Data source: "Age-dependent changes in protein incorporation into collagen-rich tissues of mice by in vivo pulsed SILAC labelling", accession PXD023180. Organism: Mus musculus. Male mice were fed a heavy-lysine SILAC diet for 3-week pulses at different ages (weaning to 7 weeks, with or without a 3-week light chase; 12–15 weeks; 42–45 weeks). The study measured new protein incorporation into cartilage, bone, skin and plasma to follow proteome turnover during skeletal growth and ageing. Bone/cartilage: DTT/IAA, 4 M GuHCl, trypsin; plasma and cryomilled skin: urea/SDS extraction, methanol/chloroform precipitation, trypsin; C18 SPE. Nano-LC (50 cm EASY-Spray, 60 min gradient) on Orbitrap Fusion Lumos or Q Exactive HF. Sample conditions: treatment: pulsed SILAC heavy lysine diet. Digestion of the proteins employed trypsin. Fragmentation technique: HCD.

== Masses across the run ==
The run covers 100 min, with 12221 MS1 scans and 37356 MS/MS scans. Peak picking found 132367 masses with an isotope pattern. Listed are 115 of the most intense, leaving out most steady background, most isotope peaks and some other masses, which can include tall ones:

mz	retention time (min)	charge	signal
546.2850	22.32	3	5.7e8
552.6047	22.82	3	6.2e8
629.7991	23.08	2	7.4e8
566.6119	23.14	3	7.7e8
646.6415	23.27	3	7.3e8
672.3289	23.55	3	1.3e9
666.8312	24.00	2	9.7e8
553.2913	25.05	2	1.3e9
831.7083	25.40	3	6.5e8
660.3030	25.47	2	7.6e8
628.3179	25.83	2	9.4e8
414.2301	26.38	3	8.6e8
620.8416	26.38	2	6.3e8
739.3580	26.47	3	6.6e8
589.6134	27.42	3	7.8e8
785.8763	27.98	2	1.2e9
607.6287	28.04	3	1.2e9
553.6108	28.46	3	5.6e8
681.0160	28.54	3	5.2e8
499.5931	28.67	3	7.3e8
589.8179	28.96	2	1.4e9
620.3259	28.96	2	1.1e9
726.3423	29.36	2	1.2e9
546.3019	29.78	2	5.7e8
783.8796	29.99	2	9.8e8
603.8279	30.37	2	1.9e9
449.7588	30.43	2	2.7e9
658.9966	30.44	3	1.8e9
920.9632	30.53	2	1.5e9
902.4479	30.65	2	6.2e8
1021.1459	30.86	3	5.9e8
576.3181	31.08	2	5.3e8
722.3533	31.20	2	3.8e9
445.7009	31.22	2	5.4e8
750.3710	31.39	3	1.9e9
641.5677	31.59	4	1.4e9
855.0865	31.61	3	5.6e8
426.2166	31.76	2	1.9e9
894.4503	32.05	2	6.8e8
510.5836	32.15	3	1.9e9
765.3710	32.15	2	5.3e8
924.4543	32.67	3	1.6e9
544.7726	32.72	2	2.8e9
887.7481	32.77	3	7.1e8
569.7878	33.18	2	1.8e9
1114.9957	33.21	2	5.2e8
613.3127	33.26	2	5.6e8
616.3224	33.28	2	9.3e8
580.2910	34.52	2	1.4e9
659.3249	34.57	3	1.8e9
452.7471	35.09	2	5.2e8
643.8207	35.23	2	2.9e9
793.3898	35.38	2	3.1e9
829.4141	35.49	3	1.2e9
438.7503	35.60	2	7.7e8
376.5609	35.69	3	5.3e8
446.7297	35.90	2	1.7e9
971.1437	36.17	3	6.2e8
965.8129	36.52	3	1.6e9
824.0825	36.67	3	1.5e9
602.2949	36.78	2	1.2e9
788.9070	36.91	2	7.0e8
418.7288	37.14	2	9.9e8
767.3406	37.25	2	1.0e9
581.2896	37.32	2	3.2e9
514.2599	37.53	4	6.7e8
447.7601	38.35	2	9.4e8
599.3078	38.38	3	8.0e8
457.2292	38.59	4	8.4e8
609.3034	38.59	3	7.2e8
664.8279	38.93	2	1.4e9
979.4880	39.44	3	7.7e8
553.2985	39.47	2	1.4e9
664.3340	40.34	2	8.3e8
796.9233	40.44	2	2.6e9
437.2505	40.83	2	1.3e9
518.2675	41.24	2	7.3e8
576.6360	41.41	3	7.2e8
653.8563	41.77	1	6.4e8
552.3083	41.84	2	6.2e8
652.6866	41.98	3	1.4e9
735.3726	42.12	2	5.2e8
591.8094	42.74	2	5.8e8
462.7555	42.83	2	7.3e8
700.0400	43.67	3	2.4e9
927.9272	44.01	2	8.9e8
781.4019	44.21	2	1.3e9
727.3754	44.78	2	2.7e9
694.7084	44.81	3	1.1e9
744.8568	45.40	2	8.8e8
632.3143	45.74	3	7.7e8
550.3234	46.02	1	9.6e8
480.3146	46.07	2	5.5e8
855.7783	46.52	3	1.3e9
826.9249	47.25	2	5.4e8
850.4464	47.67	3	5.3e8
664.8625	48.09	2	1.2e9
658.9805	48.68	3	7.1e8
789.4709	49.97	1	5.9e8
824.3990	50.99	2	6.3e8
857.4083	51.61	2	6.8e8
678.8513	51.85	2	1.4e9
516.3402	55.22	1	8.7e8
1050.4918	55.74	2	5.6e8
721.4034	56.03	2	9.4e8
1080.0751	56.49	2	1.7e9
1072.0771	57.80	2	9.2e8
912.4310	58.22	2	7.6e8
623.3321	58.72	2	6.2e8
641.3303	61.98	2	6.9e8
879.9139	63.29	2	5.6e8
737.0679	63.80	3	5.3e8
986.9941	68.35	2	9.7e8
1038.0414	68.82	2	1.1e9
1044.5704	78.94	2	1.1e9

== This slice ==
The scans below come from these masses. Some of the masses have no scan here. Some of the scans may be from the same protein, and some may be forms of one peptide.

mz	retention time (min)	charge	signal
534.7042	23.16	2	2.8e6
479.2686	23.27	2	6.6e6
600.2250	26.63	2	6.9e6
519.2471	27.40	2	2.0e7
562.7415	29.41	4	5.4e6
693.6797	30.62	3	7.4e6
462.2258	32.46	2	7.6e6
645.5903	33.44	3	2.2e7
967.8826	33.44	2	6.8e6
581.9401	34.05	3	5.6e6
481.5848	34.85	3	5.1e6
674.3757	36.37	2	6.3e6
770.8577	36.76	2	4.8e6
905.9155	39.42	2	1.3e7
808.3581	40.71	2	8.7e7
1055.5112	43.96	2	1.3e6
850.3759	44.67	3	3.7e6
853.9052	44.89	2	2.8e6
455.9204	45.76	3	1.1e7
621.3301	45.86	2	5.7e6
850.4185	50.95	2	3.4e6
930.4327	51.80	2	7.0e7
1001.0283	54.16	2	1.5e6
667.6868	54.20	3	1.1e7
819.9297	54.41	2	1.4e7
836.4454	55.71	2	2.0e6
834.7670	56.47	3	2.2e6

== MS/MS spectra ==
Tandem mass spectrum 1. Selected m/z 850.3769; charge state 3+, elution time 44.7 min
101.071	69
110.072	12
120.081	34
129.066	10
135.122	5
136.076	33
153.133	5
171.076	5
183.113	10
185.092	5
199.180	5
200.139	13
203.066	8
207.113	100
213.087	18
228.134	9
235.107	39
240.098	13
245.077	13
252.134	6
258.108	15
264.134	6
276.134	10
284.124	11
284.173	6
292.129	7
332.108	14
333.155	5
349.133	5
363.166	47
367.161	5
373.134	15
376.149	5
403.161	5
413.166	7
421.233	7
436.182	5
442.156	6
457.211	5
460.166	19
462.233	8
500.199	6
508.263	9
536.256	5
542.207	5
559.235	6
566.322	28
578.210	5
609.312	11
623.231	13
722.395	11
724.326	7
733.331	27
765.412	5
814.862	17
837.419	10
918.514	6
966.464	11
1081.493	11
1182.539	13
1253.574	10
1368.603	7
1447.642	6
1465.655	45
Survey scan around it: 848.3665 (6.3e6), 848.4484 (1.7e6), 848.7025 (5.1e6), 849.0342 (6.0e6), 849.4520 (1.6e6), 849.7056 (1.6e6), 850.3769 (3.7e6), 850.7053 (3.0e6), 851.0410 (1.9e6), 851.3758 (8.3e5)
ID: SFQVSDEQYPDATDEDLTSHMK[Label:13C(6)]
Reliability: firm
Fragment ions:
  153.133 y1
  284.173 y2
  421.233 y3
  508.263 y4
  609.312 y5
  722.395 y6
  837.419 y7
  966.464 y8
  1081.493 y9
  1182.539 y10
  1253.574 y11
  1368.603 y12
  1465.655 y13
  733.331 y13^2
  814.862 y14^2
  235.107 b2
  363.166 b3
  462.233 b4
  135.122 y1-H2O
  1447.642 y13-H2O
  724.326 y13-H2O^2
  207.113 a2
  185.092 int(PD-CO)
  200.139 int(QV-CO)
  203.066 int(SD)
  213.087 int(PD)
  228.134 int(QV)
  240.098 int(EQ-H2O)
  245.077 int(DE)
  258.108 int(EQ)
  264.134 int(QY-CO)
  276.134 int(FQ)
  284.124 int(PDA)
  292.129 int(QY)
  332.108 int(SDE)
  373.134 int(DEQ)
  376.149 int(YPD)
  460.166 int(SDEQ)
  500.199 int(PDATD)
  101.071 Q immonium
  110.072 H immonium
  120.081 F immonium
  136.076 Y immonium

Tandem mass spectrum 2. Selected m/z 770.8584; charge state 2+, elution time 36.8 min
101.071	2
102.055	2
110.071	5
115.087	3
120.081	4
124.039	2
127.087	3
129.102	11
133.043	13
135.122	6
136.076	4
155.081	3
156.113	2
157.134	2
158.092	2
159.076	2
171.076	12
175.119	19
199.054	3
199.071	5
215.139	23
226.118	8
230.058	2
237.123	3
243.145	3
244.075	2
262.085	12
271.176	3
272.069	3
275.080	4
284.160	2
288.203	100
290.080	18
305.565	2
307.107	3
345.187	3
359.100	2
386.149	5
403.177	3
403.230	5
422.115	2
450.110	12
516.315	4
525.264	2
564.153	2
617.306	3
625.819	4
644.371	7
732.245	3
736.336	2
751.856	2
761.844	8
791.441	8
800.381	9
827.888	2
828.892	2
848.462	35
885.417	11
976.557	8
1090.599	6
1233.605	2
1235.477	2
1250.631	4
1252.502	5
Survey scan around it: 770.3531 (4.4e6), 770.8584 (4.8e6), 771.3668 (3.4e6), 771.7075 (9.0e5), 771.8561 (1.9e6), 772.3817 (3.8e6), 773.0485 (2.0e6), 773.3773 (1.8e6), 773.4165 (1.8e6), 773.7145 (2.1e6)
ID: C[Carbamidomethyl]EC[Carbamidomethyl]NKGFQLDIR at M+1
Reliability: firm
Fragment ions:
  175.119 y1
  288.203 y2
  403.230 y3
  516.315 y4
  644.371 y5
  791.441 y6
  848.462 y7
  976.557 y8
  1090.599 y9
  1250.631 y10
  625.819 y10^2
  290.080 b2
  450.110 b3
  564.153 b4
  1252.502 b10
  158.092 y1-NH3
  271.176 y2-NH3
  1233.605 y10-NH3
  617.306 y10-NH3^2
  272.069 b2-H2O
  732.245 b6-NH3
  1235.477 b10-NH3
  133.043 a1
  262.085 a2
  422.115 a3
  761.844 precursor-NH3^2
  243.145 int(NK)
  275.080 int(C[Carbamidomethyl]N)
  403.177 int(C[Carbamidomethyl]NK)
  101.071 Q immonium
  102.055 E immonium
  120.081 F immonium

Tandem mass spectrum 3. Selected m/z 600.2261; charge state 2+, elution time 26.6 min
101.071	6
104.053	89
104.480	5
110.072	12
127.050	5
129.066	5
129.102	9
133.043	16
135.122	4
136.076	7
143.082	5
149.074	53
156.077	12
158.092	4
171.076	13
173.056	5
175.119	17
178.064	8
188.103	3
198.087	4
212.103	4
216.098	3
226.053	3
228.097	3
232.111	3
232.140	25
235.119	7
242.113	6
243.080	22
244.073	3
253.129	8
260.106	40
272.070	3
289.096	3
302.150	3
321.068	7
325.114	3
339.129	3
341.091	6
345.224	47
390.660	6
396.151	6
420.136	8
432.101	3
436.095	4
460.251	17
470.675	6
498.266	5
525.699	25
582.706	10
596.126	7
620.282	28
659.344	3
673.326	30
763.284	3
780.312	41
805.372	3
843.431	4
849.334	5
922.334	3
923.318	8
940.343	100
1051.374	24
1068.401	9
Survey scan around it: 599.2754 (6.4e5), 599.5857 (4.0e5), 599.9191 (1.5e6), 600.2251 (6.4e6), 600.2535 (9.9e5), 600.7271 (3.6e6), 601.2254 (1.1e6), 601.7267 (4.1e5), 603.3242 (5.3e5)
ID: MQC[Carbamidomethyl]C[Carbamidomethyl]C[Carbamidomethyl]DLGR
Reliability: firm
Fragment ions:
  175.119 y1
  232.140 y2
  345.224 y3
  460.251 y4
  620.282 y5
  780.312 y6
  390.660 y6^2
  940.343 y7
  470.675 y7^2
  1068.401 y8
  260.106 b2
  420.136 b3
  158.092 y1-NH3
  763.284 y6-NH3
  922.334 y7-H2O
  923.318 y7-NH3
  1051.374 y8-NH3
  525.699 y8-H2O^2
  243.080 b2-NH3
  232.111 a2
  289.096 int(QC[Carbamidomethyl])
  321.068 int(C[Carbamidomethyl]C[Carbamidomethyl])
  436.095 int(C[Carbamidomethyl]C[Carbamidomethyl]D)
  596.126 int(C[Carbamidomethyl]C[Carbamidomethyl]C[Carbamidomethyl]D)
  101.071 Q immonium
  104.053 M immonium
  133.043 C(cam) immonium

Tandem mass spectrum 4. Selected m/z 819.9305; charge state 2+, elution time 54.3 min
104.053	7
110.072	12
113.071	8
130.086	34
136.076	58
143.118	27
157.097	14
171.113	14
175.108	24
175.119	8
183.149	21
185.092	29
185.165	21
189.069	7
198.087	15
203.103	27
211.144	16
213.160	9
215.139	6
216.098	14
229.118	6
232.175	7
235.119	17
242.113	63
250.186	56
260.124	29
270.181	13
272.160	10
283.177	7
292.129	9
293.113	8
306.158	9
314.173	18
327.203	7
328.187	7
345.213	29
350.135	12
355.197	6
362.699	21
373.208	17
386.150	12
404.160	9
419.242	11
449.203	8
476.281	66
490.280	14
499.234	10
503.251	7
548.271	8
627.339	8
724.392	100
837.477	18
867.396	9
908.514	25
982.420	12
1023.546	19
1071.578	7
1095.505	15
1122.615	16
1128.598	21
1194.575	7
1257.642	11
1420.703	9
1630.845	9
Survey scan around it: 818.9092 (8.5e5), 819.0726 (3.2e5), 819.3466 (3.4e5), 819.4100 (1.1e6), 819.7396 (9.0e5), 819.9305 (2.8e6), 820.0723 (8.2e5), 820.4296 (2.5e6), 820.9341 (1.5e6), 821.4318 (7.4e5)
ID: GMNTLVGYDLVPEPK[Label:13C(6)]
Reliability: good
Fragment ions:
  250.186 y2
  476.281 y4
  1023.546 y9
  1122.615 y10
  189.069 b2
  404.160 b4
  232.175 y2-H2O
  386.150 b4-H2O
  499.234 b5-H2O
  270.181 int(LVG)
  328.187 int(DLV)
  449.203 int(GYDL)
  104.053 M immonium
  136.076 Y immonium

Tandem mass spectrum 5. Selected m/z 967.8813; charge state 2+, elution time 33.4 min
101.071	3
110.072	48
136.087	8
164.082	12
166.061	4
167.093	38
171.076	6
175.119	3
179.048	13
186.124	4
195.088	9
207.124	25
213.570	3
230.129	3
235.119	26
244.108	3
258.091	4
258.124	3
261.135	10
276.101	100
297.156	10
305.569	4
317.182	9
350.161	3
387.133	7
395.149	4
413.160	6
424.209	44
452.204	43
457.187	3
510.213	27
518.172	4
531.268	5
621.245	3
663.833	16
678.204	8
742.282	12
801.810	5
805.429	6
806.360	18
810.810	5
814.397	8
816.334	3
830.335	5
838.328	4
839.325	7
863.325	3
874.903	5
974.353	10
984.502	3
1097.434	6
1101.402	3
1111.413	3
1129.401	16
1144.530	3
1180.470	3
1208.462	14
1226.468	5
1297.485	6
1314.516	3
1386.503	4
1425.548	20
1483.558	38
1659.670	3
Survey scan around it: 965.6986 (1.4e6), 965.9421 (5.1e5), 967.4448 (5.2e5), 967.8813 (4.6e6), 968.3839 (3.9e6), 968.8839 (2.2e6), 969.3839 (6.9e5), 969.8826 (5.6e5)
ID: AWGHPC[Carbamidomethyl]EMC[Carbamidomethyl]PAQPHPC[Carbamidomethyl]
Reliability: firm
Fragment ions:
  179.048 y1
  276.101 y2
  413.160 y3
  510.213 y4
  806.360 y7
  1097.434 y9
  1386.503 y11
  1483.558 y12
  742.282 y12^2
  810.810 y13^2
  839.325 y14^2
  258.124 b2
  452.204 b4
  838.328 b7
  1129.401 b9
  1297.485 b11
  1425.548 b12
  1659.670 b14
  830.335 b14^2
  258.091 y2-H2O
  395.149 y3-H2O
  621.245 y5-NH3
  801.810 y13-H2O^2
  230.129 a2
  424.209 a4
  1101.402 a9
  167.093 int(GH-CO)
  195.088 int(GH)
  207.124 int(HP-CO)
  235.119 int(HP)
  244.108 int(WG)
  297.156 int(PAQ)
  387.133 int(PC[Carbamidomethyl]E)
  457.187 int(C[Carbamidomethyl]PAQ)
  518.172 int(PC[Carbamidomethyl]EM)
  531.268 int(PAQPH)
  678.204 int(PC[Carbamidomethyl]EMC[Carbamidomethyl])
  101.071 Q immonium
  110.072 H immonium

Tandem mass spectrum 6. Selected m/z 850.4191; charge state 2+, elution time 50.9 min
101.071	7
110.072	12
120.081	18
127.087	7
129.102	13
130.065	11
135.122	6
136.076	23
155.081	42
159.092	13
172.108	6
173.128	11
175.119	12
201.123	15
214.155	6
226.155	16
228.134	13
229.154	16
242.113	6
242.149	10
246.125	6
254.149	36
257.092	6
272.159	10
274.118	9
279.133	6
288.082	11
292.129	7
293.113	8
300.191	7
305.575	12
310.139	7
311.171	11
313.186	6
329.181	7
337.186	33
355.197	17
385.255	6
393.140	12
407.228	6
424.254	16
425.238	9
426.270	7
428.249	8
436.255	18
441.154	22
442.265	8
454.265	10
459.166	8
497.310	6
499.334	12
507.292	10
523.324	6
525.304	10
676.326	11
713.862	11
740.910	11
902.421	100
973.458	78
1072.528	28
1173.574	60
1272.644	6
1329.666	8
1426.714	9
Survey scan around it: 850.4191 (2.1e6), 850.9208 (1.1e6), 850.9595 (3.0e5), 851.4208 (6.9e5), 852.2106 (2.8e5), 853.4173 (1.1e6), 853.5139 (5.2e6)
ID: WSPGVTVAPEMC[Carbamidomethyl]PIR
Reliability: firm
Fragment ions:
  175.119 y1
  385.255 y3
  676.326 y5
  902.421 y7
  973.458 y8
  1072.528 y9
  1173.574 y10
  1272.644 y11
  1329.666 y12
  1426.714 y13
  713.862 y13^2
  274.118 b2
  246.125 a2
  242.113 int(SPG)
  254.149 int(PGV)
  272.159 int(TVA)
  300.191 int(VTV)
  355.197 int(PGVT)
  454.265 int(PGVTV)
  525.304 int(PGVTVA)
  159.092 W immonium

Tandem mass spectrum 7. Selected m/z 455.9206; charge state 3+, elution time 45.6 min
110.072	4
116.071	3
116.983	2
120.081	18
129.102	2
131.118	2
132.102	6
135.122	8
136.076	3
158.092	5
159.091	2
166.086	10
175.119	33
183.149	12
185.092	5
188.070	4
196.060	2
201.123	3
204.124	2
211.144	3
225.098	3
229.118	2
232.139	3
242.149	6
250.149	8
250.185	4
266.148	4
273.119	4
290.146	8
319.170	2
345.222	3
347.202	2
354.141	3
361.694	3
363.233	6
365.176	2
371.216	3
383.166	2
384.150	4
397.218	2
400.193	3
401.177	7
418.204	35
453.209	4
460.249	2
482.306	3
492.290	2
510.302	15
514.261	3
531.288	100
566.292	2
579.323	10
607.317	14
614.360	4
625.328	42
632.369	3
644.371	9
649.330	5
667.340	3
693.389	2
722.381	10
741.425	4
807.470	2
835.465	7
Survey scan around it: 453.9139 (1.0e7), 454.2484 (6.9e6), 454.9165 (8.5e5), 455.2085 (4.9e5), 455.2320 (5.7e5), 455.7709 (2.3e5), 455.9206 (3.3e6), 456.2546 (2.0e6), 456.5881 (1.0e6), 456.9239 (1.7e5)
ID: ISAMKIPLYSSR
Reliability: fair
Fragment ions:
  175.119 y1
  625.328 y5
  722.381 y6
  361.694 y6^2
  835.465 y7
  201.123 b2
  531.288 b5
  266.148 b5^2
  644.371 b6
  741.425 b7
  371.216 b7^2
  158.092 y1-NH3
  607.317 y5-H2O
  514.261 b5-NH3
  183.149 int(IP-CO)
  211.144 int(IP)
  136.076 Y immonium

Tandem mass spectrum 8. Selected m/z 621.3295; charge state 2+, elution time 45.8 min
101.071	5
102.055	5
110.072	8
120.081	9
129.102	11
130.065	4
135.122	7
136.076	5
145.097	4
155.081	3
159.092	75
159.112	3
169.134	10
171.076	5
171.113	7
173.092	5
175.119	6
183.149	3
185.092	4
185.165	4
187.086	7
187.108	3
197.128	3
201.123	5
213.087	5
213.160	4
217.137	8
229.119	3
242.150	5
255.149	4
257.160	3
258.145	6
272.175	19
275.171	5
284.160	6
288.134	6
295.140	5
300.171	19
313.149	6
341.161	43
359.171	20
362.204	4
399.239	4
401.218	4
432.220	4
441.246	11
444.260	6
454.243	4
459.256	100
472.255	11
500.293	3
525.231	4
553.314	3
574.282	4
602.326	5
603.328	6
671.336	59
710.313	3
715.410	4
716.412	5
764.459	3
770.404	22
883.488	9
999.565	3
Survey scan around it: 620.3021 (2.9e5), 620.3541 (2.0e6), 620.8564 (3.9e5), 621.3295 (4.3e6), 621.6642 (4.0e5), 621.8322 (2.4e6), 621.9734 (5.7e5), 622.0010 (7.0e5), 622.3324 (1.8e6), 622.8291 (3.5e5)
ID: ATWLVPDPSQK
Reliability: firm
Fragment ions:
  275.171 y2
  362.204 y3
  459.256 y4
  574.282 y5
  671.336 y6
  770.404 y7
  883.488 y8
  173.092 b2
  359.171 b3
  472.255 b4
  129.102 y1-H2O
  257.160 y2-H2O
  258.145 y2-NH3
  441.246 y4-H2O
  155.081 b2-H2O
  341.161 b3-H2O
  454.243 b4-H2O
  553.314 b5-H2O
  145.097 a2
  444.260 a4
  169.134 int(VP-CO)
  185.092 int(PS)
  185.165 int(LV-CO)
  197.128 int(VP)
  213.087 int(PD)
  213.160 int(LV)
  272.175 int(WL-CO)
  288.134 int(TW)
  295.140 int(PSQ-H2O)
  300.171 int(WL)
  313.149 int(PSQ)
  399.239 int(WLV)
  401.218 int(TWL)
  525.231 int(PDPSQ)
  101.071 Q immonium
  159.092 W immonium

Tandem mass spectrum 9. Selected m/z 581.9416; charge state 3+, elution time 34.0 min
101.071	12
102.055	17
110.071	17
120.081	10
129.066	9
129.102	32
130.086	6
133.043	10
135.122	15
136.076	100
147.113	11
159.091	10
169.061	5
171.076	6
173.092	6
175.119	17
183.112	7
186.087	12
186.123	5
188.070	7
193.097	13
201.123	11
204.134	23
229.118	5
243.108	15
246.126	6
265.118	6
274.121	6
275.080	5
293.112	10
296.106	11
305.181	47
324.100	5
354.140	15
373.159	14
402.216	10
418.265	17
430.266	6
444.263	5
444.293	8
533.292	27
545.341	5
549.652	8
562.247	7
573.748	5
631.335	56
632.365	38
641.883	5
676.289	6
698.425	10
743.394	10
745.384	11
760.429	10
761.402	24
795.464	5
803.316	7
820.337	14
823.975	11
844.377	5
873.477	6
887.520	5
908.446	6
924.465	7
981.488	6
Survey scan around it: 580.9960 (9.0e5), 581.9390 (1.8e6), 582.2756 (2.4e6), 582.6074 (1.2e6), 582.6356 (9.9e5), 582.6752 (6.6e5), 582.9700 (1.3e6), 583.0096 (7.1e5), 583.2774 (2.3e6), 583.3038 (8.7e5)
ID: KC[Carbamidomethyl]IC[Carbamidomethyl]NSGYEVDITGK
Reliability: firm
Fragment ions:
  147.113 y1
  204.134 y2
  305.181 y3
  418.265 y4
  533.292 y5
  632.365 y6
  761.402 y7
  924.465 y8
  981.488 y9
  402.216 b3
  562.247 b4
  676.289 b5
  820.337 b7
  129.102 y1-H2O
  130.086 y1-NH3
  186.123 y2-H2O
  201.123 y4-NH3^2
  743.394 y7-H2O
  193.097 b3-NH3^2
  373.159 b6-H2O^2
  803.316 b7-NH3
  229.118 int(EV)
  246.126 int(C[Carbamidomethyl]I-CO)
  265.118 int(YE-CO)
  274.121 int(C[Carbamidomethyl]I)
  275.080 int(C[Carbamidomethyl]N)
  293.112 int(YE)
  102.055 E immonium
  133.043 C(cam) immonium
  136.076 Y immonium

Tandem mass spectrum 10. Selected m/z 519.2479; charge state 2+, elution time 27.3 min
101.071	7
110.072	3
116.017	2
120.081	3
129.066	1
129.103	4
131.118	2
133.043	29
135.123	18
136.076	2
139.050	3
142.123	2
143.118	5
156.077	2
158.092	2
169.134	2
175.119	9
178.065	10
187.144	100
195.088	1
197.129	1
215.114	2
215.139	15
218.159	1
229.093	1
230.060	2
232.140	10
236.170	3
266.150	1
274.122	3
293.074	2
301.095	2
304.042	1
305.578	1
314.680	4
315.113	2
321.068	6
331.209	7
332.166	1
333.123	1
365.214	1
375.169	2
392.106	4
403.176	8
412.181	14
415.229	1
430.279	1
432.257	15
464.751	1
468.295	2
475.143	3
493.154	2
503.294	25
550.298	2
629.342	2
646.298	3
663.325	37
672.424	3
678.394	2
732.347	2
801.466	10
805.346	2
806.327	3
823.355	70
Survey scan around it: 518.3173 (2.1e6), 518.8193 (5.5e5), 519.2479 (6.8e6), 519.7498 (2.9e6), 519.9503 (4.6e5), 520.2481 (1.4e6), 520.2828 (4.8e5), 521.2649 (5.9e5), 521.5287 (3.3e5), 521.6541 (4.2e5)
ID: TLC[Carbamidomethyl]C[Carbamidomethyl]ATVGR
Reliability: firm
Fragment ions:
  175.119 y1
  232.140 y2
  331.209 y3
  432.257 y4
  503.294 y5
  663.325 y6
  332.166 y6^2
  823.355 y7
  412.181 y7^2
  215.139 b2
  375.169 b3
  158.092 y1-NH3
  215.114 y2-NH3
  415.229 y4-NH3
  646.298 y6-NH3
  805.346 y7-H2O
  806.327 y7-NH3
  403.176 y7-H2O^2
  197.129 b2-H2O
  187.144 a2
  274.122 int(LC[Carbamidomethyl])
  293.074 int(C[Carbamidomethyl]C[Carbamidomethyl]-CO)
  315.113 int(C[Carbamidomethyl]AT-H2O)
  321.068 int(C[Carbamidomethyl]C[Carbamidomethyl])
  333.123 int(C[Carbamidomethyl]AT)
  392.106 int(C[Carbamidomethyl]C[Carbamidomethyl]A)
  493.154 int(C[Carbamidomethyl]C[Carbamidomethyl]AT)
  133.043 C(cam) immonium

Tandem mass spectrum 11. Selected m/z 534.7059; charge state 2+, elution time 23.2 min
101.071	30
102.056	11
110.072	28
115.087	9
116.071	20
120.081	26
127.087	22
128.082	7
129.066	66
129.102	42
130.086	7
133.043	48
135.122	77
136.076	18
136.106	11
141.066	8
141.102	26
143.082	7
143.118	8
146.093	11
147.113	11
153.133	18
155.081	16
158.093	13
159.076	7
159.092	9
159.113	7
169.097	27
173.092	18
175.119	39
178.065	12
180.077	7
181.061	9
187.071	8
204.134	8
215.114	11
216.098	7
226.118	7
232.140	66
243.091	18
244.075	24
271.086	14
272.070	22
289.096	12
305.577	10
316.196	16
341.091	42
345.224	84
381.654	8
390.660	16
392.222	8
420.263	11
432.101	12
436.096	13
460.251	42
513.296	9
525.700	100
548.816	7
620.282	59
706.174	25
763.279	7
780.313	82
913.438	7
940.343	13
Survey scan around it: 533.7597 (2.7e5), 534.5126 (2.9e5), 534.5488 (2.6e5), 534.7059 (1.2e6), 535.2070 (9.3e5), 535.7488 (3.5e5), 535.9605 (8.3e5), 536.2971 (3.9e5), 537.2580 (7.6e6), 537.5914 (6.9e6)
Relative to scan 3, the neutral mass is about 131.04 Da lighter. Shared peaks include scan 3's y1, y2, y3, y4, y5, y6, y6^2 and y7. Moved by the same mass: that scan's b3 to 289.096 (b2 here).
ID: QC[Carbamidomethyl]C[Carbamidomethyl]C[Carbamidomethyl]DLGR
Reliability: firm
Fragment ions:
  175.119 y1
  232.140 y2
  345.224 y3
  460.251 y4
  620.282 y5
  780.313 y6
  390.660 y6^2
  940.343 y7
  289.096 b2
  158.093 y1-NH3
  215.114 y2-NH3
  763.279 y6-NH3
  381.654 y6-H2O^2
  271.086 b2-H2O
  272.070 b2-NH3
  432.101 b3-NH3
  706.174 b5-H2O
  101.071 a1
  525.700 precursor-H2O^2
  436.096 int(C[Carbamidomethyl]C[Carbamidomethyl]D)
  133.043 C(cam) immonium

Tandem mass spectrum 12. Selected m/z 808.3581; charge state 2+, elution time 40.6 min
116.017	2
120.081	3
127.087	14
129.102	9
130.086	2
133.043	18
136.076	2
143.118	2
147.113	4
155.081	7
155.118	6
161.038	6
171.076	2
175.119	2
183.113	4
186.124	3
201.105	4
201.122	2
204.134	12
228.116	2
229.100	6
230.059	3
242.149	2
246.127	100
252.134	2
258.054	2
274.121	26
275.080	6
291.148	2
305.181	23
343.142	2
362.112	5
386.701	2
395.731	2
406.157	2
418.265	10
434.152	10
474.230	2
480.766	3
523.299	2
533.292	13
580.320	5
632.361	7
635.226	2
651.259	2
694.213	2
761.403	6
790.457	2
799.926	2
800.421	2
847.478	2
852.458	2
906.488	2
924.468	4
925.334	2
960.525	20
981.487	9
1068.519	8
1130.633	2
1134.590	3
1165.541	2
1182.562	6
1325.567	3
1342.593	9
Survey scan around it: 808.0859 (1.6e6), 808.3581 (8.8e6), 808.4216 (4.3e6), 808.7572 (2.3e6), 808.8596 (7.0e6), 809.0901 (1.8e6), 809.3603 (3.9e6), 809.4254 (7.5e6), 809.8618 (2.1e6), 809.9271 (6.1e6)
Against scan 9, the neutral mass is about 128.10 Da lighter. Recurring here: that scan's y2, y3, y4, y5, y6, y7, y8 and y9. Moved by the same mass: scan 9's b3 to 274.121 (b2 here), b4 to 434.152 (b3 here).
ID: C[Carbamidomethyl]IC[Carbamidomethyl]NSGYEVDITGK
Reliability: firm
Fragment ions:
  147.113 y1
  204.134 y2
  305.181 y3
  418.265 y4
  533.292 y5
  632.361 y6
  761.403 y7
  924.468 y8
  981.487 y9
  1068.519 y10
  1182.562 y11
  1342.593 y12
  274.121 b2
  434.152 b3
  635.226 b5
  129.102 y1-H2O
  130.086 y1-NH3
  186.124 y2-H2O
  1165.541 y11-NH3
  1325.567 y12-NH3
  133.043 a1
  246.127 a2
  406.157 a3
  275.080 int(C[Carbamidomethyl]N)
  362.112 int(C[Carbamidomethyl]NS)
  136.076 Y immonium

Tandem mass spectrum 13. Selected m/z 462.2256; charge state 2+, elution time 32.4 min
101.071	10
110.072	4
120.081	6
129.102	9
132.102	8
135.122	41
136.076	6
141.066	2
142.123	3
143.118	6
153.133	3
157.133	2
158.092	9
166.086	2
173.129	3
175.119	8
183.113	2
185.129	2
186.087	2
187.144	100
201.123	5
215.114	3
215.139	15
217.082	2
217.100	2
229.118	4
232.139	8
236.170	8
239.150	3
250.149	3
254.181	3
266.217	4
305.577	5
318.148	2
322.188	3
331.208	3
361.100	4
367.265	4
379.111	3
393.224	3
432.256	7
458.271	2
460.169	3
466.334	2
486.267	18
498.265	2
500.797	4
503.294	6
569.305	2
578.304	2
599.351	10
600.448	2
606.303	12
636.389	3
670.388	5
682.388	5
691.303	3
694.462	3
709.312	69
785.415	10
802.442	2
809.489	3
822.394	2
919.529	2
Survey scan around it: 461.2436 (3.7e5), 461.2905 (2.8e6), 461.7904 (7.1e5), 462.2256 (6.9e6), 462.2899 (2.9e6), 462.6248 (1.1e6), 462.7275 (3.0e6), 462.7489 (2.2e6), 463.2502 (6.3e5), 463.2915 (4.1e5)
Relative to scan 10, the neutral mass is about 114.04 Da lighter. Recurring here: that scan's b2, y1, y2, y3, y4 and y5. Shifted by that mass: that scan's y7 to 709.312.
ID: TLCCATVGR
Reliability: firm
Fragment ions:
  175.119 y1
  232.139 y2
  331.208 y3
  432.256 y4
  503.294 y5
  606.303 y6
  709.312 y7
  822.394 y8
  215.139 b2
  318.148 b3
  158.092 y1-NH3
  215.114 y2-NH3
  486.267 y5-NH3
  691.303 y7-H2O
  187.144 a2
  173.129 int(TV-CO)
  183.113 int(TV-H2O)
  201.123 int(TV)
  217.100 int(LC)
  379.111 int(CCAT)

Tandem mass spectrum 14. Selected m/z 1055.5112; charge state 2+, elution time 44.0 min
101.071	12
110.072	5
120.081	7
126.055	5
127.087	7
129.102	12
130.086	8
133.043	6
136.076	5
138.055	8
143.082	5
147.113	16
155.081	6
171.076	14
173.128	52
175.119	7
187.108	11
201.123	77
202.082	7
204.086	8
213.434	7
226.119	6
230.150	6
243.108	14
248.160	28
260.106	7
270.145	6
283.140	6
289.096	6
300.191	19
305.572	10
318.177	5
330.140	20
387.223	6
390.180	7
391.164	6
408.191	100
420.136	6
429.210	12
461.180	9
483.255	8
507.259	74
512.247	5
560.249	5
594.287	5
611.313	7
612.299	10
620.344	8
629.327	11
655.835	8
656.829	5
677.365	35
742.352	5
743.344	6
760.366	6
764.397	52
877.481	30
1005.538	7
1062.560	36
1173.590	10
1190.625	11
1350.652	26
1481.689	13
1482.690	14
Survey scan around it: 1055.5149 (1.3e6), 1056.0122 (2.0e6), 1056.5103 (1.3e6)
ID: TVVSNQMC[Carbamidomethyl]QGQLSGIVC[Carbamidomethyl]TK
Reliability: firm
Fragment ions:
  147.113 y1
  248.160 y2
  408.191 y3
  507.259 y4
  620.344 y5
  677.365 y6
  764.397 y7
  877.481 y8
  1005.538 y9
  1062.560 y10
  1190.625 y11
  1350.652 y12
  1481.689 y13
  201.123 b2
  300.191 b3
  387.223 b4
  629.327 b6
  760.366 b7
  129.102 y1-H2O
  130.086 y1-NH3
  230.150 y2-H2O
  390.180 y3-H2O
  391.164 y3-NH3
  1173.590 y11-NH3
  483.255 b5-H2O
  611.313 b6-H2O
  612.299 b6-NH3
  742.352 b7-H2O
  743.344 b7-NH3
  173.128 a2
  187.108 int(VS)
  202.082 int(SN)
  243.108 int(NQ)
  260.106 int(QM)
  289.096 int(C[Carbamidomethyl]Q)
  330.140 int(SNQ)
  420.136 int(QMC[Carbamidomethyl])
  429.210 int(VSNQ)
  461.180 int(SNQM)
  101.071 Q immonium
  133.043 C(cam) immonium
  1482.690 y13 iso1

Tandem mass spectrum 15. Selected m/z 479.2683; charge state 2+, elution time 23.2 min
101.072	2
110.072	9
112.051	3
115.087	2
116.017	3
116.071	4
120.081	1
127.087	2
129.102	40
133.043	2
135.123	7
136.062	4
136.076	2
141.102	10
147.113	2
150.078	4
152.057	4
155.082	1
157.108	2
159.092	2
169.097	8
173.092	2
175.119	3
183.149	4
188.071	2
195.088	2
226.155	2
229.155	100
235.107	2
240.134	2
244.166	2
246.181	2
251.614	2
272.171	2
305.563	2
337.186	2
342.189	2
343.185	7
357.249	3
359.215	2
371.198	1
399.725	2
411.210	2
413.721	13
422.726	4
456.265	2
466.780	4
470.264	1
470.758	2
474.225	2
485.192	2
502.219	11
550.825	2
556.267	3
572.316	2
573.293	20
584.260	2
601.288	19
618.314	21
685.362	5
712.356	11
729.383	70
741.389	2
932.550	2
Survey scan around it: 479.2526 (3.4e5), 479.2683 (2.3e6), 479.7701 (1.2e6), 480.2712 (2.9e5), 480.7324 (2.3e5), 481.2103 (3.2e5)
ID: RGQC[Carbamidomethyl]VKPL
Reliability: good
Fragment ions:
  229.155 y2
  357.249 y3
  342.189 b3
  502.219 b4
  251.614 b4^2
  601.288 b5
  729.383 b6
  413.721 b7^2
  485.192 b4-NH3
  584.260 b5-NH3
  712.356 b6-NH3
  474.225 a4
  573.293 a5
  470.264 precursor-H2O^2
  470.758 precursor-NH3^2
  226.155 int(KP)
  101.072 Q immonium
  133.043 C(cam) immonium

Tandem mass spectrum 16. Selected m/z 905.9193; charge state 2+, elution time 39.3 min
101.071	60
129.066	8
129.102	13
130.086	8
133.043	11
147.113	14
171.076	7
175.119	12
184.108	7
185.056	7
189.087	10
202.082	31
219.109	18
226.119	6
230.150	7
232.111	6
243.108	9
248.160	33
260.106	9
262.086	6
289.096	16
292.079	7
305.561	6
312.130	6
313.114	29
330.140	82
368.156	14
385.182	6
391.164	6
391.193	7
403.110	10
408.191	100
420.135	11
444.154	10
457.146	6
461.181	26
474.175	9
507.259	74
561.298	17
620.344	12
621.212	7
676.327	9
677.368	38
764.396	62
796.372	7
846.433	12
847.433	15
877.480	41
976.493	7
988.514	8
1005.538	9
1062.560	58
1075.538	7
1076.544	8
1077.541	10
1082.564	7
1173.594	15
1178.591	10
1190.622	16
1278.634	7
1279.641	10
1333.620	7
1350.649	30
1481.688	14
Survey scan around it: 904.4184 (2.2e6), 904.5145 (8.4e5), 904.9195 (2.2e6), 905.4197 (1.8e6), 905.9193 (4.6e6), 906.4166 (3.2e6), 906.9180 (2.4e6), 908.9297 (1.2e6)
Relative to scan 14, the neutral mass is about 299.18 Da lighter. The peaks in common include scan 14's y6, y7, y8, y9, y10, y11, y12 and y13. Shifted by that mass: that scan's b6 to 330.140 (b3 here), b7 to 461.181 (b4 here).
ID: SNQMC[Carbamidomethyl]QGQLSGIVC[Carbamidomethyl]TK
Reliability: firm
Fragment ions:
  147.113 y1
  248.160 y2
  408.191 y3
  507.259 y4
  620.344 y5
  677.368 y6
  764.396 y7
  877.480 y8
  1005.538 y9
  1062.560 y10
  1190.622 y11
  1350.649 y12
  1481.688 y13
  202.082 b2
  330.140 b3
  461.181 b4
  621.212 b5
  129.102 y1-H2O
  130.086 y1-NH3
  230.150 y2-H2O
  391.164 y3-NH3
  988.514 y9-NH3
  1173.594 y11-NH3
  1333.620 y12-NH3
  796.372 y14-H2O^2
  185.056 b2-NH3
  312.130 b3-H2O
  313.114 b3-NH3
  444.154 b4-NH3
  232.111 int(QM-CO)
  243.108 int(NQ)
  260.106 int(QM)
  262.086 int(C[Carbamidomethyl]T)
  289.096 int(C[Carbamidomethyl]Q)
  292.079 int(MC[Carbamidomethyl])
  420.135 int(QMC[Carbamidomethyl])
  474.175 int(C[Carbamidomethyl]QGQ)
  101.071 Q immonium
  133.043 C(cam) immonium

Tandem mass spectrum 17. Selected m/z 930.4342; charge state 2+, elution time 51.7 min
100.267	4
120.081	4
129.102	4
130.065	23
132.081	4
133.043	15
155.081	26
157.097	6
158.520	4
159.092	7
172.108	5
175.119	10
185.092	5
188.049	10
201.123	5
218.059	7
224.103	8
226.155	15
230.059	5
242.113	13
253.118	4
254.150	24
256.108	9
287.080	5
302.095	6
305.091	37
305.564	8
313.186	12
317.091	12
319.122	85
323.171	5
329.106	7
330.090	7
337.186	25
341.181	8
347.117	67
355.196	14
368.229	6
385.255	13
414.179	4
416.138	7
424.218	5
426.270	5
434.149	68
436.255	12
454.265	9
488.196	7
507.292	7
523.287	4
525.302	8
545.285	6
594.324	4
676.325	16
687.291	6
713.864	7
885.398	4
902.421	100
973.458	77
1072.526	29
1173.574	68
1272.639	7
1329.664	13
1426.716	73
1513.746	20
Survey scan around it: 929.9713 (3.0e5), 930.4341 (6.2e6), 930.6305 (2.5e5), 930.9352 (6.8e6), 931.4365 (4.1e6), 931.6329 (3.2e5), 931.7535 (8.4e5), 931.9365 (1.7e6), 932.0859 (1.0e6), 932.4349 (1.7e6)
Against scan 6, this peptide measures about 160.03 Da heavier. Recurring here: that scan's y7, y8, y9, y10, y11, y12, y13 and y13^2. Moved by the same mass: scan 6's b2 to 434.149 (b3 here).
ID: C[Carbamidomethyl]WSPGVTVAPEMC[Carbamidomethyl]PIR
Reliability: firm
Fragment ions:
  175.119 y1
  385.255 y3
  545.285 y4
  676.325 y5
  902.421 y7
  973.458 y8
  1072.526 y9
  1173.574 y10
  1272.639 y11
  1329.664 y12
  1426.716 y13
  713.864 y13^2
  1513.746 y14
  347.117 b2
  434.149 b3
  687.291 b6
  368.229 y3-NH3
  885.398 y7-NH3
  329.106 b2-H2O
  416.138 b3-H2O
  133.043 a1
  319.122 a2
  129.102 int(GV-CO)
  155.081 int(PG)
  157.097 int(GV)
  185.092 int(SP)
  201.123 int(VT)
  224.103 int(SPG-H2O)
  242.113 int(SPG)
  254.150 int(PGV)
  341.181 int(SPGV)
  355.196 int(PGVT)
  454.265 int(PGVTV)
  525.302 int(PGVTVA)
  159.092 W immonium

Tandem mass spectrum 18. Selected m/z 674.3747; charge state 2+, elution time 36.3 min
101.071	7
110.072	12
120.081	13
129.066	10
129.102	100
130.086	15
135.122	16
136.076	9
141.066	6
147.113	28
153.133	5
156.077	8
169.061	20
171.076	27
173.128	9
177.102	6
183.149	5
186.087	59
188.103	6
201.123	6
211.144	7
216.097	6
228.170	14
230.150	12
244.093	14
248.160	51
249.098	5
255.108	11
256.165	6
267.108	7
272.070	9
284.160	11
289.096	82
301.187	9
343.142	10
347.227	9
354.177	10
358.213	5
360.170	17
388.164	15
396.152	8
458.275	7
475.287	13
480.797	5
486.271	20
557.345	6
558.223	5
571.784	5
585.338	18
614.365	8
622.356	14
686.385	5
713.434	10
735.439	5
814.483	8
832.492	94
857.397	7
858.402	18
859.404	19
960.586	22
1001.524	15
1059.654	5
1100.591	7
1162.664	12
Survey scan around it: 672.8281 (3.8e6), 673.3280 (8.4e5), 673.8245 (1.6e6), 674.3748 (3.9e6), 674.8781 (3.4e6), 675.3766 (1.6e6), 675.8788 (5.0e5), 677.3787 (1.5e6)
ID: GQCVKPLFGAVTK
Reliability: firm
Fragment ions:
  147.113 y1
  248.160 y2
  347.227 y3
  475.287 y5
  622.356 y6
  735.439 y7
  832.492 y8
  960.586 y9
  480.797 y9^2
  1059.654 y10
  1162.664 y11
  186.087 b2
  289.096 b3
  388.164 b4
  1001.524 b10
  1100.591 b11
  129.102 y1-H2O
  130.086 y1-NH3
  230.150 y2-H2O
  814.483 y8-H2O
  169.061 b2-NH3
  272.070 b3-NH3
  360.170 a4
  129.066 int(GA)
  173.128 int(VT-CO)
  183.149 int(PL-CO)
  201.123 int(VT)
  211.144 int(PL)
  228.170 int(VK)
  358.213 int(PLF)
  486.271 int(PLFGA)
  585.338 int(PLFGAV)
  101.071 Q immonium
  120.081 F immonium

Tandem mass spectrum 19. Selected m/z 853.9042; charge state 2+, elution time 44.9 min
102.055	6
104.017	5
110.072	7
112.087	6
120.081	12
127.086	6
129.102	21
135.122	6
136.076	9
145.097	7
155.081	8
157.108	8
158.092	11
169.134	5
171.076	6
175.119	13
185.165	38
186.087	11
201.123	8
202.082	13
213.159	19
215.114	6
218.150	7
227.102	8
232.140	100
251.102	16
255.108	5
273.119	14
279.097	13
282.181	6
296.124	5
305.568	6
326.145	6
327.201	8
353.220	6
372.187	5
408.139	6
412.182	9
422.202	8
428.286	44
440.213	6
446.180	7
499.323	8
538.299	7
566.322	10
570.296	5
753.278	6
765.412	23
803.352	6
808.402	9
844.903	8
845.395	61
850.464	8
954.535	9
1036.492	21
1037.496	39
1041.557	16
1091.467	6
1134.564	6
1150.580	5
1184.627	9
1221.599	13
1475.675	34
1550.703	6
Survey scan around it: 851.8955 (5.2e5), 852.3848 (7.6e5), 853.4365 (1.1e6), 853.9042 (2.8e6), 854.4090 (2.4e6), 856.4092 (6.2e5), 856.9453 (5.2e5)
ID: RC[Carbamidomethyl]EC[Carbamidomethyl]FPGLAVGLDGR
Reliability: fair
Fragment ions:
  175.119 y1
  232.140 y2
  954.535 y10
  1550.703 y14
  446.180 b3
  753.278 b5
  1091.467 b9
  1475.675 b13
  157.108 y1-H2O
  158.092 y1-NH3
  215.114 y2-NH3
  844.903 precursor-H2O^2
  845.395 precursor-NH3^2
  102.055 E immonium
  112.087 R-NH3 immonium
  120.081 F immonium

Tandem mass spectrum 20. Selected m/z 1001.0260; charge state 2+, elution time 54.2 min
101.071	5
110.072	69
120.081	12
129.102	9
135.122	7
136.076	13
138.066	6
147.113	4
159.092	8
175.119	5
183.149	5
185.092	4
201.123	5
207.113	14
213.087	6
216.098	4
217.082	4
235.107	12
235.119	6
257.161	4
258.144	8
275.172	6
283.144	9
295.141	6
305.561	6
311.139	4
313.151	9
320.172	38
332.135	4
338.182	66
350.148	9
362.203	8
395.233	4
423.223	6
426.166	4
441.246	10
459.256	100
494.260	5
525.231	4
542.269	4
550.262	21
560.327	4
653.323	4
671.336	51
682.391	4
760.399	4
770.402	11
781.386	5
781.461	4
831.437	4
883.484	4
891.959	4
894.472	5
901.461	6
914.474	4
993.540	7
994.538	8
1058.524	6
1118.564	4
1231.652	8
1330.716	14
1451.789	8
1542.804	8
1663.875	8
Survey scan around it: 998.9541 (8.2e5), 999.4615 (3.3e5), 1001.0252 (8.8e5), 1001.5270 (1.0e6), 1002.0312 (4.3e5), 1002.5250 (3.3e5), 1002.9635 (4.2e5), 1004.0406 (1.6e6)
Compared with scan 8, this peptide measures about 759.39 Da heavier. The peaks in common include scan 8's y2, y3, y4, y6, y7 and y8. Moved by the same mass: that scan's b3 to 1118.564 (b10 here), b4 to 1231.652 (b11 here).
ID: SLHPDPIATWLVPDPSQK
Reliability: firm
Fragment ions:
  147.113 y1
  275.172 y2
  362.203 y3
  459.256 y4
  671.336 y6
  770.402 y7
  883.484 y8
  1451.789 y13
  1663.875 y15
  201.123 b2
  338.182 b3
  550.262 b5
  760.399 b7
  831.437 b8
  1118.564 b10
  1231.652 b11
  1330.716 b12
  1542.804 b14
  129.102 y1-H2O
  257.161 y2-H2O
  258.144 y2-NH3
  441.246 y4-H2O
  653.323 y6-H2O
  891.959 y16-H2O^2
  320.172 b3-H2O
  914.474 b9-H2O
  185.092 int(PS)
  213.087 int(PD)
  216.098 int(SQ)
  235.119 int(HP)
  295.141 int(PSQ-H2O)
  313.151 int(PSQ)
  350.148 int(HPD)
  423.223 int(PDPI)
  494.260 int(PDPIA)
  525.231 int(PDPSQ)
  682.391 int(PIATWL)
  101.071 Q immonium
  110.072 H immonium
  159.092 W immonium

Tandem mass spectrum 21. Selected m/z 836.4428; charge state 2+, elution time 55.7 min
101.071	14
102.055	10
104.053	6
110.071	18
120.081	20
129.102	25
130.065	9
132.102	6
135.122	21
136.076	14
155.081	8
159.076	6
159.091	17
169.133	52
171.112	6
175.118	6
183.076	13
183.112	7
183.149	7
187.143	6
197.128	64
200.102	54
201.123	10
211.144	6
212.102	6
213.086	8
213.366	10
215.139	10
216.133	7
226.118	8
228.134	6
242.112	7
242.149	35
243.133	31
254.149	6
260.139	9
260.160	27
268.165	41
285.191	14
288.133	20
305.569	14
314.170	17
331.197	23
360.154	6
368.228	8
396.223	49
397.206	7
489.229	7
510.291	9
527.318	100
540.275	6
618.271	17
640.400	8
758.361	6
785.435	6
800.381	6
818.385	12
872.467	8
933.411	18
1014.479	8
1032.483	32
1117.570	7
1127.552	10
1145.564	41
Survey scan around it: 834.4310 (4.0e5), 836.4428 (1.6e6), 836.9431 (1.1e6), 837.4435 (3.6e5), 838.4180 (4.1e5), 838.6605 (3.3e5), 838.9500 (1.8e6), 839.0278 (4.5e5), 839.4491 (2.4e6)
ID: SGESKESLDVIPVAQL
Reliability: firm
Fragment ions:
  132.102 y1
  260.160 y2
  331.197 y3
  527.318 y5
  640.400 y6
  489.229 b5
  618.271 b6
  818.385 b8
  933.411 b9
  1032.483 b10
  1145.564 b11
  242.149 y2-H2O
  243.133 y2-NH3
  314.170 y3-NH3
  510.291 y5-NH3
  800.381 b8-H2O
  1014.479 b10-H2O
  1127.552 b11-H2O
  1117.570 a11
  268.165 int(PVA)
  396.223 int(PVAQ)
  101.071 Q immonium
  102.055 E immonium

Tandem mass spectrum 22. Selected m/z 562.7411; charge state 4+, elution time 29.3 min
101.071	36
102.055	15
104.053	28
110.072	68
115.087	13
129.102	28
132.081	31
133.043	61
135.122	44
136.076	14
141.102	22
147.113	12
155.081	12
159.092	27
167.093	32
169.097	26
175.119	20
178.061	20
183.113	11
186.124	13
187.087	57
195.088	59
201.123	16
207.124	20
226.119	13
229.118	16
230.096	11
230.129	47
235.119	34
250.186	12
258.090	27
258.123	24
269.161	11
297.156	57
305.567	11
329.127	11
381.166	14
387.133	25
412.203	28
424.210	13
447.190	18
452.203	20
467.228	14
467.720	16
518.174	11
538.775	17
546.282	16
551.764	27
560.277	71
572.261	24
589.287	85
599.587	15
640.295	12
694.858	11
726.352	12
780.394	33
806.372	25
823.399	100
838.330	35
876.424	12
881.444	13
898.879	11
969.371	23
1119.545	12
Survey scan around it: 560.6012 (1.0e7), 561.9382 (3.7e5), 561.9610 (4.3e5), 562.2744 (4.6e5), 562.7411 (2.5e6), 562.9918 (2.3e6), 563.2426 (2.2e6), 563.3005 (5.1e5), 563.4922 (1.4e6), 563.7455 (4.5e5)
Compared with scan 5, this peptide measures about 313.19 Da heavier. Shared peaks include that scan's b2, b4 and b7. Moved by the same mass, divided by the ion's charge: that scan's y2 to 589.287 (y4 here), y3 to 726.352 (y5 here), y4 to 823.399 (y6 here), y7 to 1119.545 (y9 here), y12^2 to 898.879 (y14^2 here).
ID: AWGHPC[Carbamidomethyl]EMC[Carbamidomethyl]PAQPHPC[Carbamidomethyl]R[Deamidated]R
Reliability: good
Fragment ions:
  175.119 y1
  589.287 y4
  726.352 y5
  823.399 y6
  412.203 y6^2
  1119.545 y9
  560.277 y9^2
  640.295 y10^2
  898.879 y14^2
  599.587 y14^3
  258.123 b2
  452.203 b4
  838.330 b7
  969.371 b8
  572.261 y4-NH3
  806.372 y6-NH3
  467.720 y7-NH3^2
  551.764 y9-NH3^2
  230.129 a2
  424.210 a4
  141.102 int(PA-CO)
  167.093 int(GH-CO)
  169.097 int(PA)
  195.088 int(GH)
  207.124 int(HP-CO)
  226.119 int(QP)
  230.096 int(PC[Carbamidomethyl]-CO)
  235.119 int(HP)
  258.090 int(PC[Carbamidomethyl])
  297.156 int(PAQ)
  329.127 int(C[Carbamidomethyl]PA)
  381.166 int(WGH)
  387.133 int(PC[Carbamidomethyl]E)
  518.174 int(PC[Carbamidomethyl]EM)
  101.071 Q immonium
  102.055 E immonium
  104.053 M immonium
  110.072 H immonium
  133.043 C(cam) immonium
  159.092 W immonium

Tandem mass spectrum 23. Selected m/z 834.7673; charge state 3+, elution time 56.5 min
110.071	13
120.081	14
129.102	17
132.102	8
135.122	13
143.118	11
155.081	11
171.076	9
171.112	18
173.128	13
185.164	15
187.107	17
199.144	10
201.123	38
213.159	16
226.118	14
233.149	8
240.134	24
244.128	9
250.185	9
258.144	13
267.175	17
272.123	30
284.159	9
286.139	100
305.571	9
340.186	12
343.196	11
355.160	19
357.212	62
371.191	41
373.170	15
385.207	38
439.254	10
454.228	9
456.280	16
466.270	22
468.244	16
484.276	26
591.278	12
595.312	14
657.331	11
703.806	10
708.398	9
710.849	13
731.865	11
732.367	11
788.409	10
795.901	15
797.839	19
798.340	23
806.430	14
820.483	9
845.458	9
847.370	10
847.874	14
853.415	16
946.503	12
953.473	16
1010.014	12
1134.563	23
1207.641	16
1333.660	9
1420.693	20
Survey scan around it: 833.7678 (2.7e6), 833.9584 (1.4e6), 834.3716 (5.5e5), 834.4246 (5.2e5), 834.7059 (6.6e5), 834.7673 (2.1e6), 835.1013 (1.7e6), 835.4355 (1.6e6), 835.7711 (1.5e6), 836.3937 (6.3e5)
ID: IGDVVLSIDGISAQGMTHLEAQNK[Label:13C(6)]
Reliability: firm
Fragment ions:
  267.175 y2
  466.270 y4
  595.312 y5
  708.398 y6
  845.458 y7
  946.503 y8
  1134.563 y10
  1333.660 y12
  1420.693 y13
  710.849 y13^2
  795.901 y15^2
  853.415 y16^2
  953.473 y18^2
  1010.014 y19^2
  171.112 b2
  286.139 b3
  385.207 b4
  484.276 b5
  135.122 y1-H2O
  143.118 a2
  258.144 a3
  357.212 a4
  456.280 a5
  272.123 int(GDV)
  371.191 int(GDVV)
  373.170 int(SIDG)
  110.071 H immonium

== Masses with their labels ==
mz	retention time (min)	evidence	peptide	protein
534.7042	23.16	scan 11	QC[Carbamidomethyl]C[Carbamidomethyl]C[Carbamidomethyl]DLGR	Fbn1
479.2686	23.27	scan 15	RGQC[Carbamidomethyl]VKPL	Fbn1
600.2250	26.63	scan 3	MQC[Carbamidomethyl]C[Carbamidomethyl]C[Carbamidomethyl]DLGR	Fbn1
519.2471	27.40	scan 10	TLC[Carbamidomethyl]C[Carbamidomethyl]ATVGR	Fbn1
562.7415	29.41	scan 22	AWGHPC[Carbamidomethyl]EMC[Carbamidomethyl]PAQPHPC[Carbamidomethyl]R[Deamidated]R	Fbn1
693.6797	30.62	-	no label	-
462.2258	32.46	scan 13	TLCCATVGR	Fbn1
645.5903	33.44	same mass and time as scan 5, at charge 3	AWGHPC[Carbamidomethyl]EMC[Carbamidomethyl]PAQPHPC[Carbamidomethyl]	Fbn1
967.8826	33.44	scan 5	AWGHPC[Carbamidomethyl]EMC[Carbamidomethyl]PAQPHPC[Carbamidomethyl]	Fbn1
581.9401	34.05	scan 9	KC[Carbamidomethyl]IC[Carbamidomethyl]NSGYEVDITGK	Fbn1
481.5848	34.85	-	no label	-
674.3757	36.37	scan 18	GQCVKPLFGAVTK	Fbn1
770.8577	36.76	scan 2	C[Carbamidomethyl]EC[Carbamidomethyl]NKGFQLDIR at M+1	Fbn1
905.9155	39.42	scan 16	SNQMC[Carbamidomethyl]QGQLSGIVC[Carbamidomethyl]TK	Fbn1
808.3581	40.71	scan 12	C[Carbamidomethyl]IC[Carbamidomethyl]NSGYEVDITGK	Fbn1
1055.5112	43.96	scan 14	TVVSNQMC[Carbamidomethyl]QGQLSGIVC[Carbamidomethyl]TK	Fbn1
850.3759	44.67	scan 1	SFQVSDEQYPDATDEDLTSHMK[Label:13C(6)]	Spp1
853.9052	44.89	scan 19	RC[Carbamidomethyl]EC[Carbamidomethyl]FPGLAVGLDGR (uncertain)	Fbn1, if the peptide is right
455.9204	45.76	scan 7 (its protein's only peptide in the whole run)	ISAMKIPLYSSR (uncertain)	Lrriq3, if the peptide is right (rests on one peptide)
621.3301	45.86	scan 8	ATWLVPDPSQK	Spp1
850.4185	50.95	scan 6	WSPGVTVAPEMC[Carbamidomethyl]PIR	Fbn1
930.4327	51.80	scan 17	C[Carbamidomethyl]WSPGVTVAPEMC[Carbamidomethyl]PIR	Fbn1
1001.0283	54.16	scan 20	SLHPDPIATWLVPDPSQK	Spp1
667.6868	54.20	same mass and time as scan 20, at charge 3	SLHPDPIATWLVPDPSQK	Spp1
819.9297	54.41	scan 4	GMNTLVGYDLVPEPK[Label:13C(6)]	Cox5a
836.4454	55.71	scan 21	SGESKESLDVIPVAQL	Spp1
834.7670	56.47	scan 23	IGDVVLSIDGISAQGMTHLEAQNK[Label:13C(6)]	Pdlim5 (or a close relative)

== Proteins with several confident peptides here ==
- Scans 1, 8, 20 and 21: 4 peptides of Osteopontin (Spp1, P10923). These scans cover residues 33-50 and 158-195 of its 294 residues.
- Scans 2, 3, 5, 6, 9, 10, 11, 12, 13, 14, 15, 16, 17, 18 and 22: 14 peptides of Fibrillin-1 (Fbn1, Q61554). These scans cover residues 188-233, 356-380, 476-487, 669-682 and 749-763 of its 2873 residues. Scan 19 may belong here too.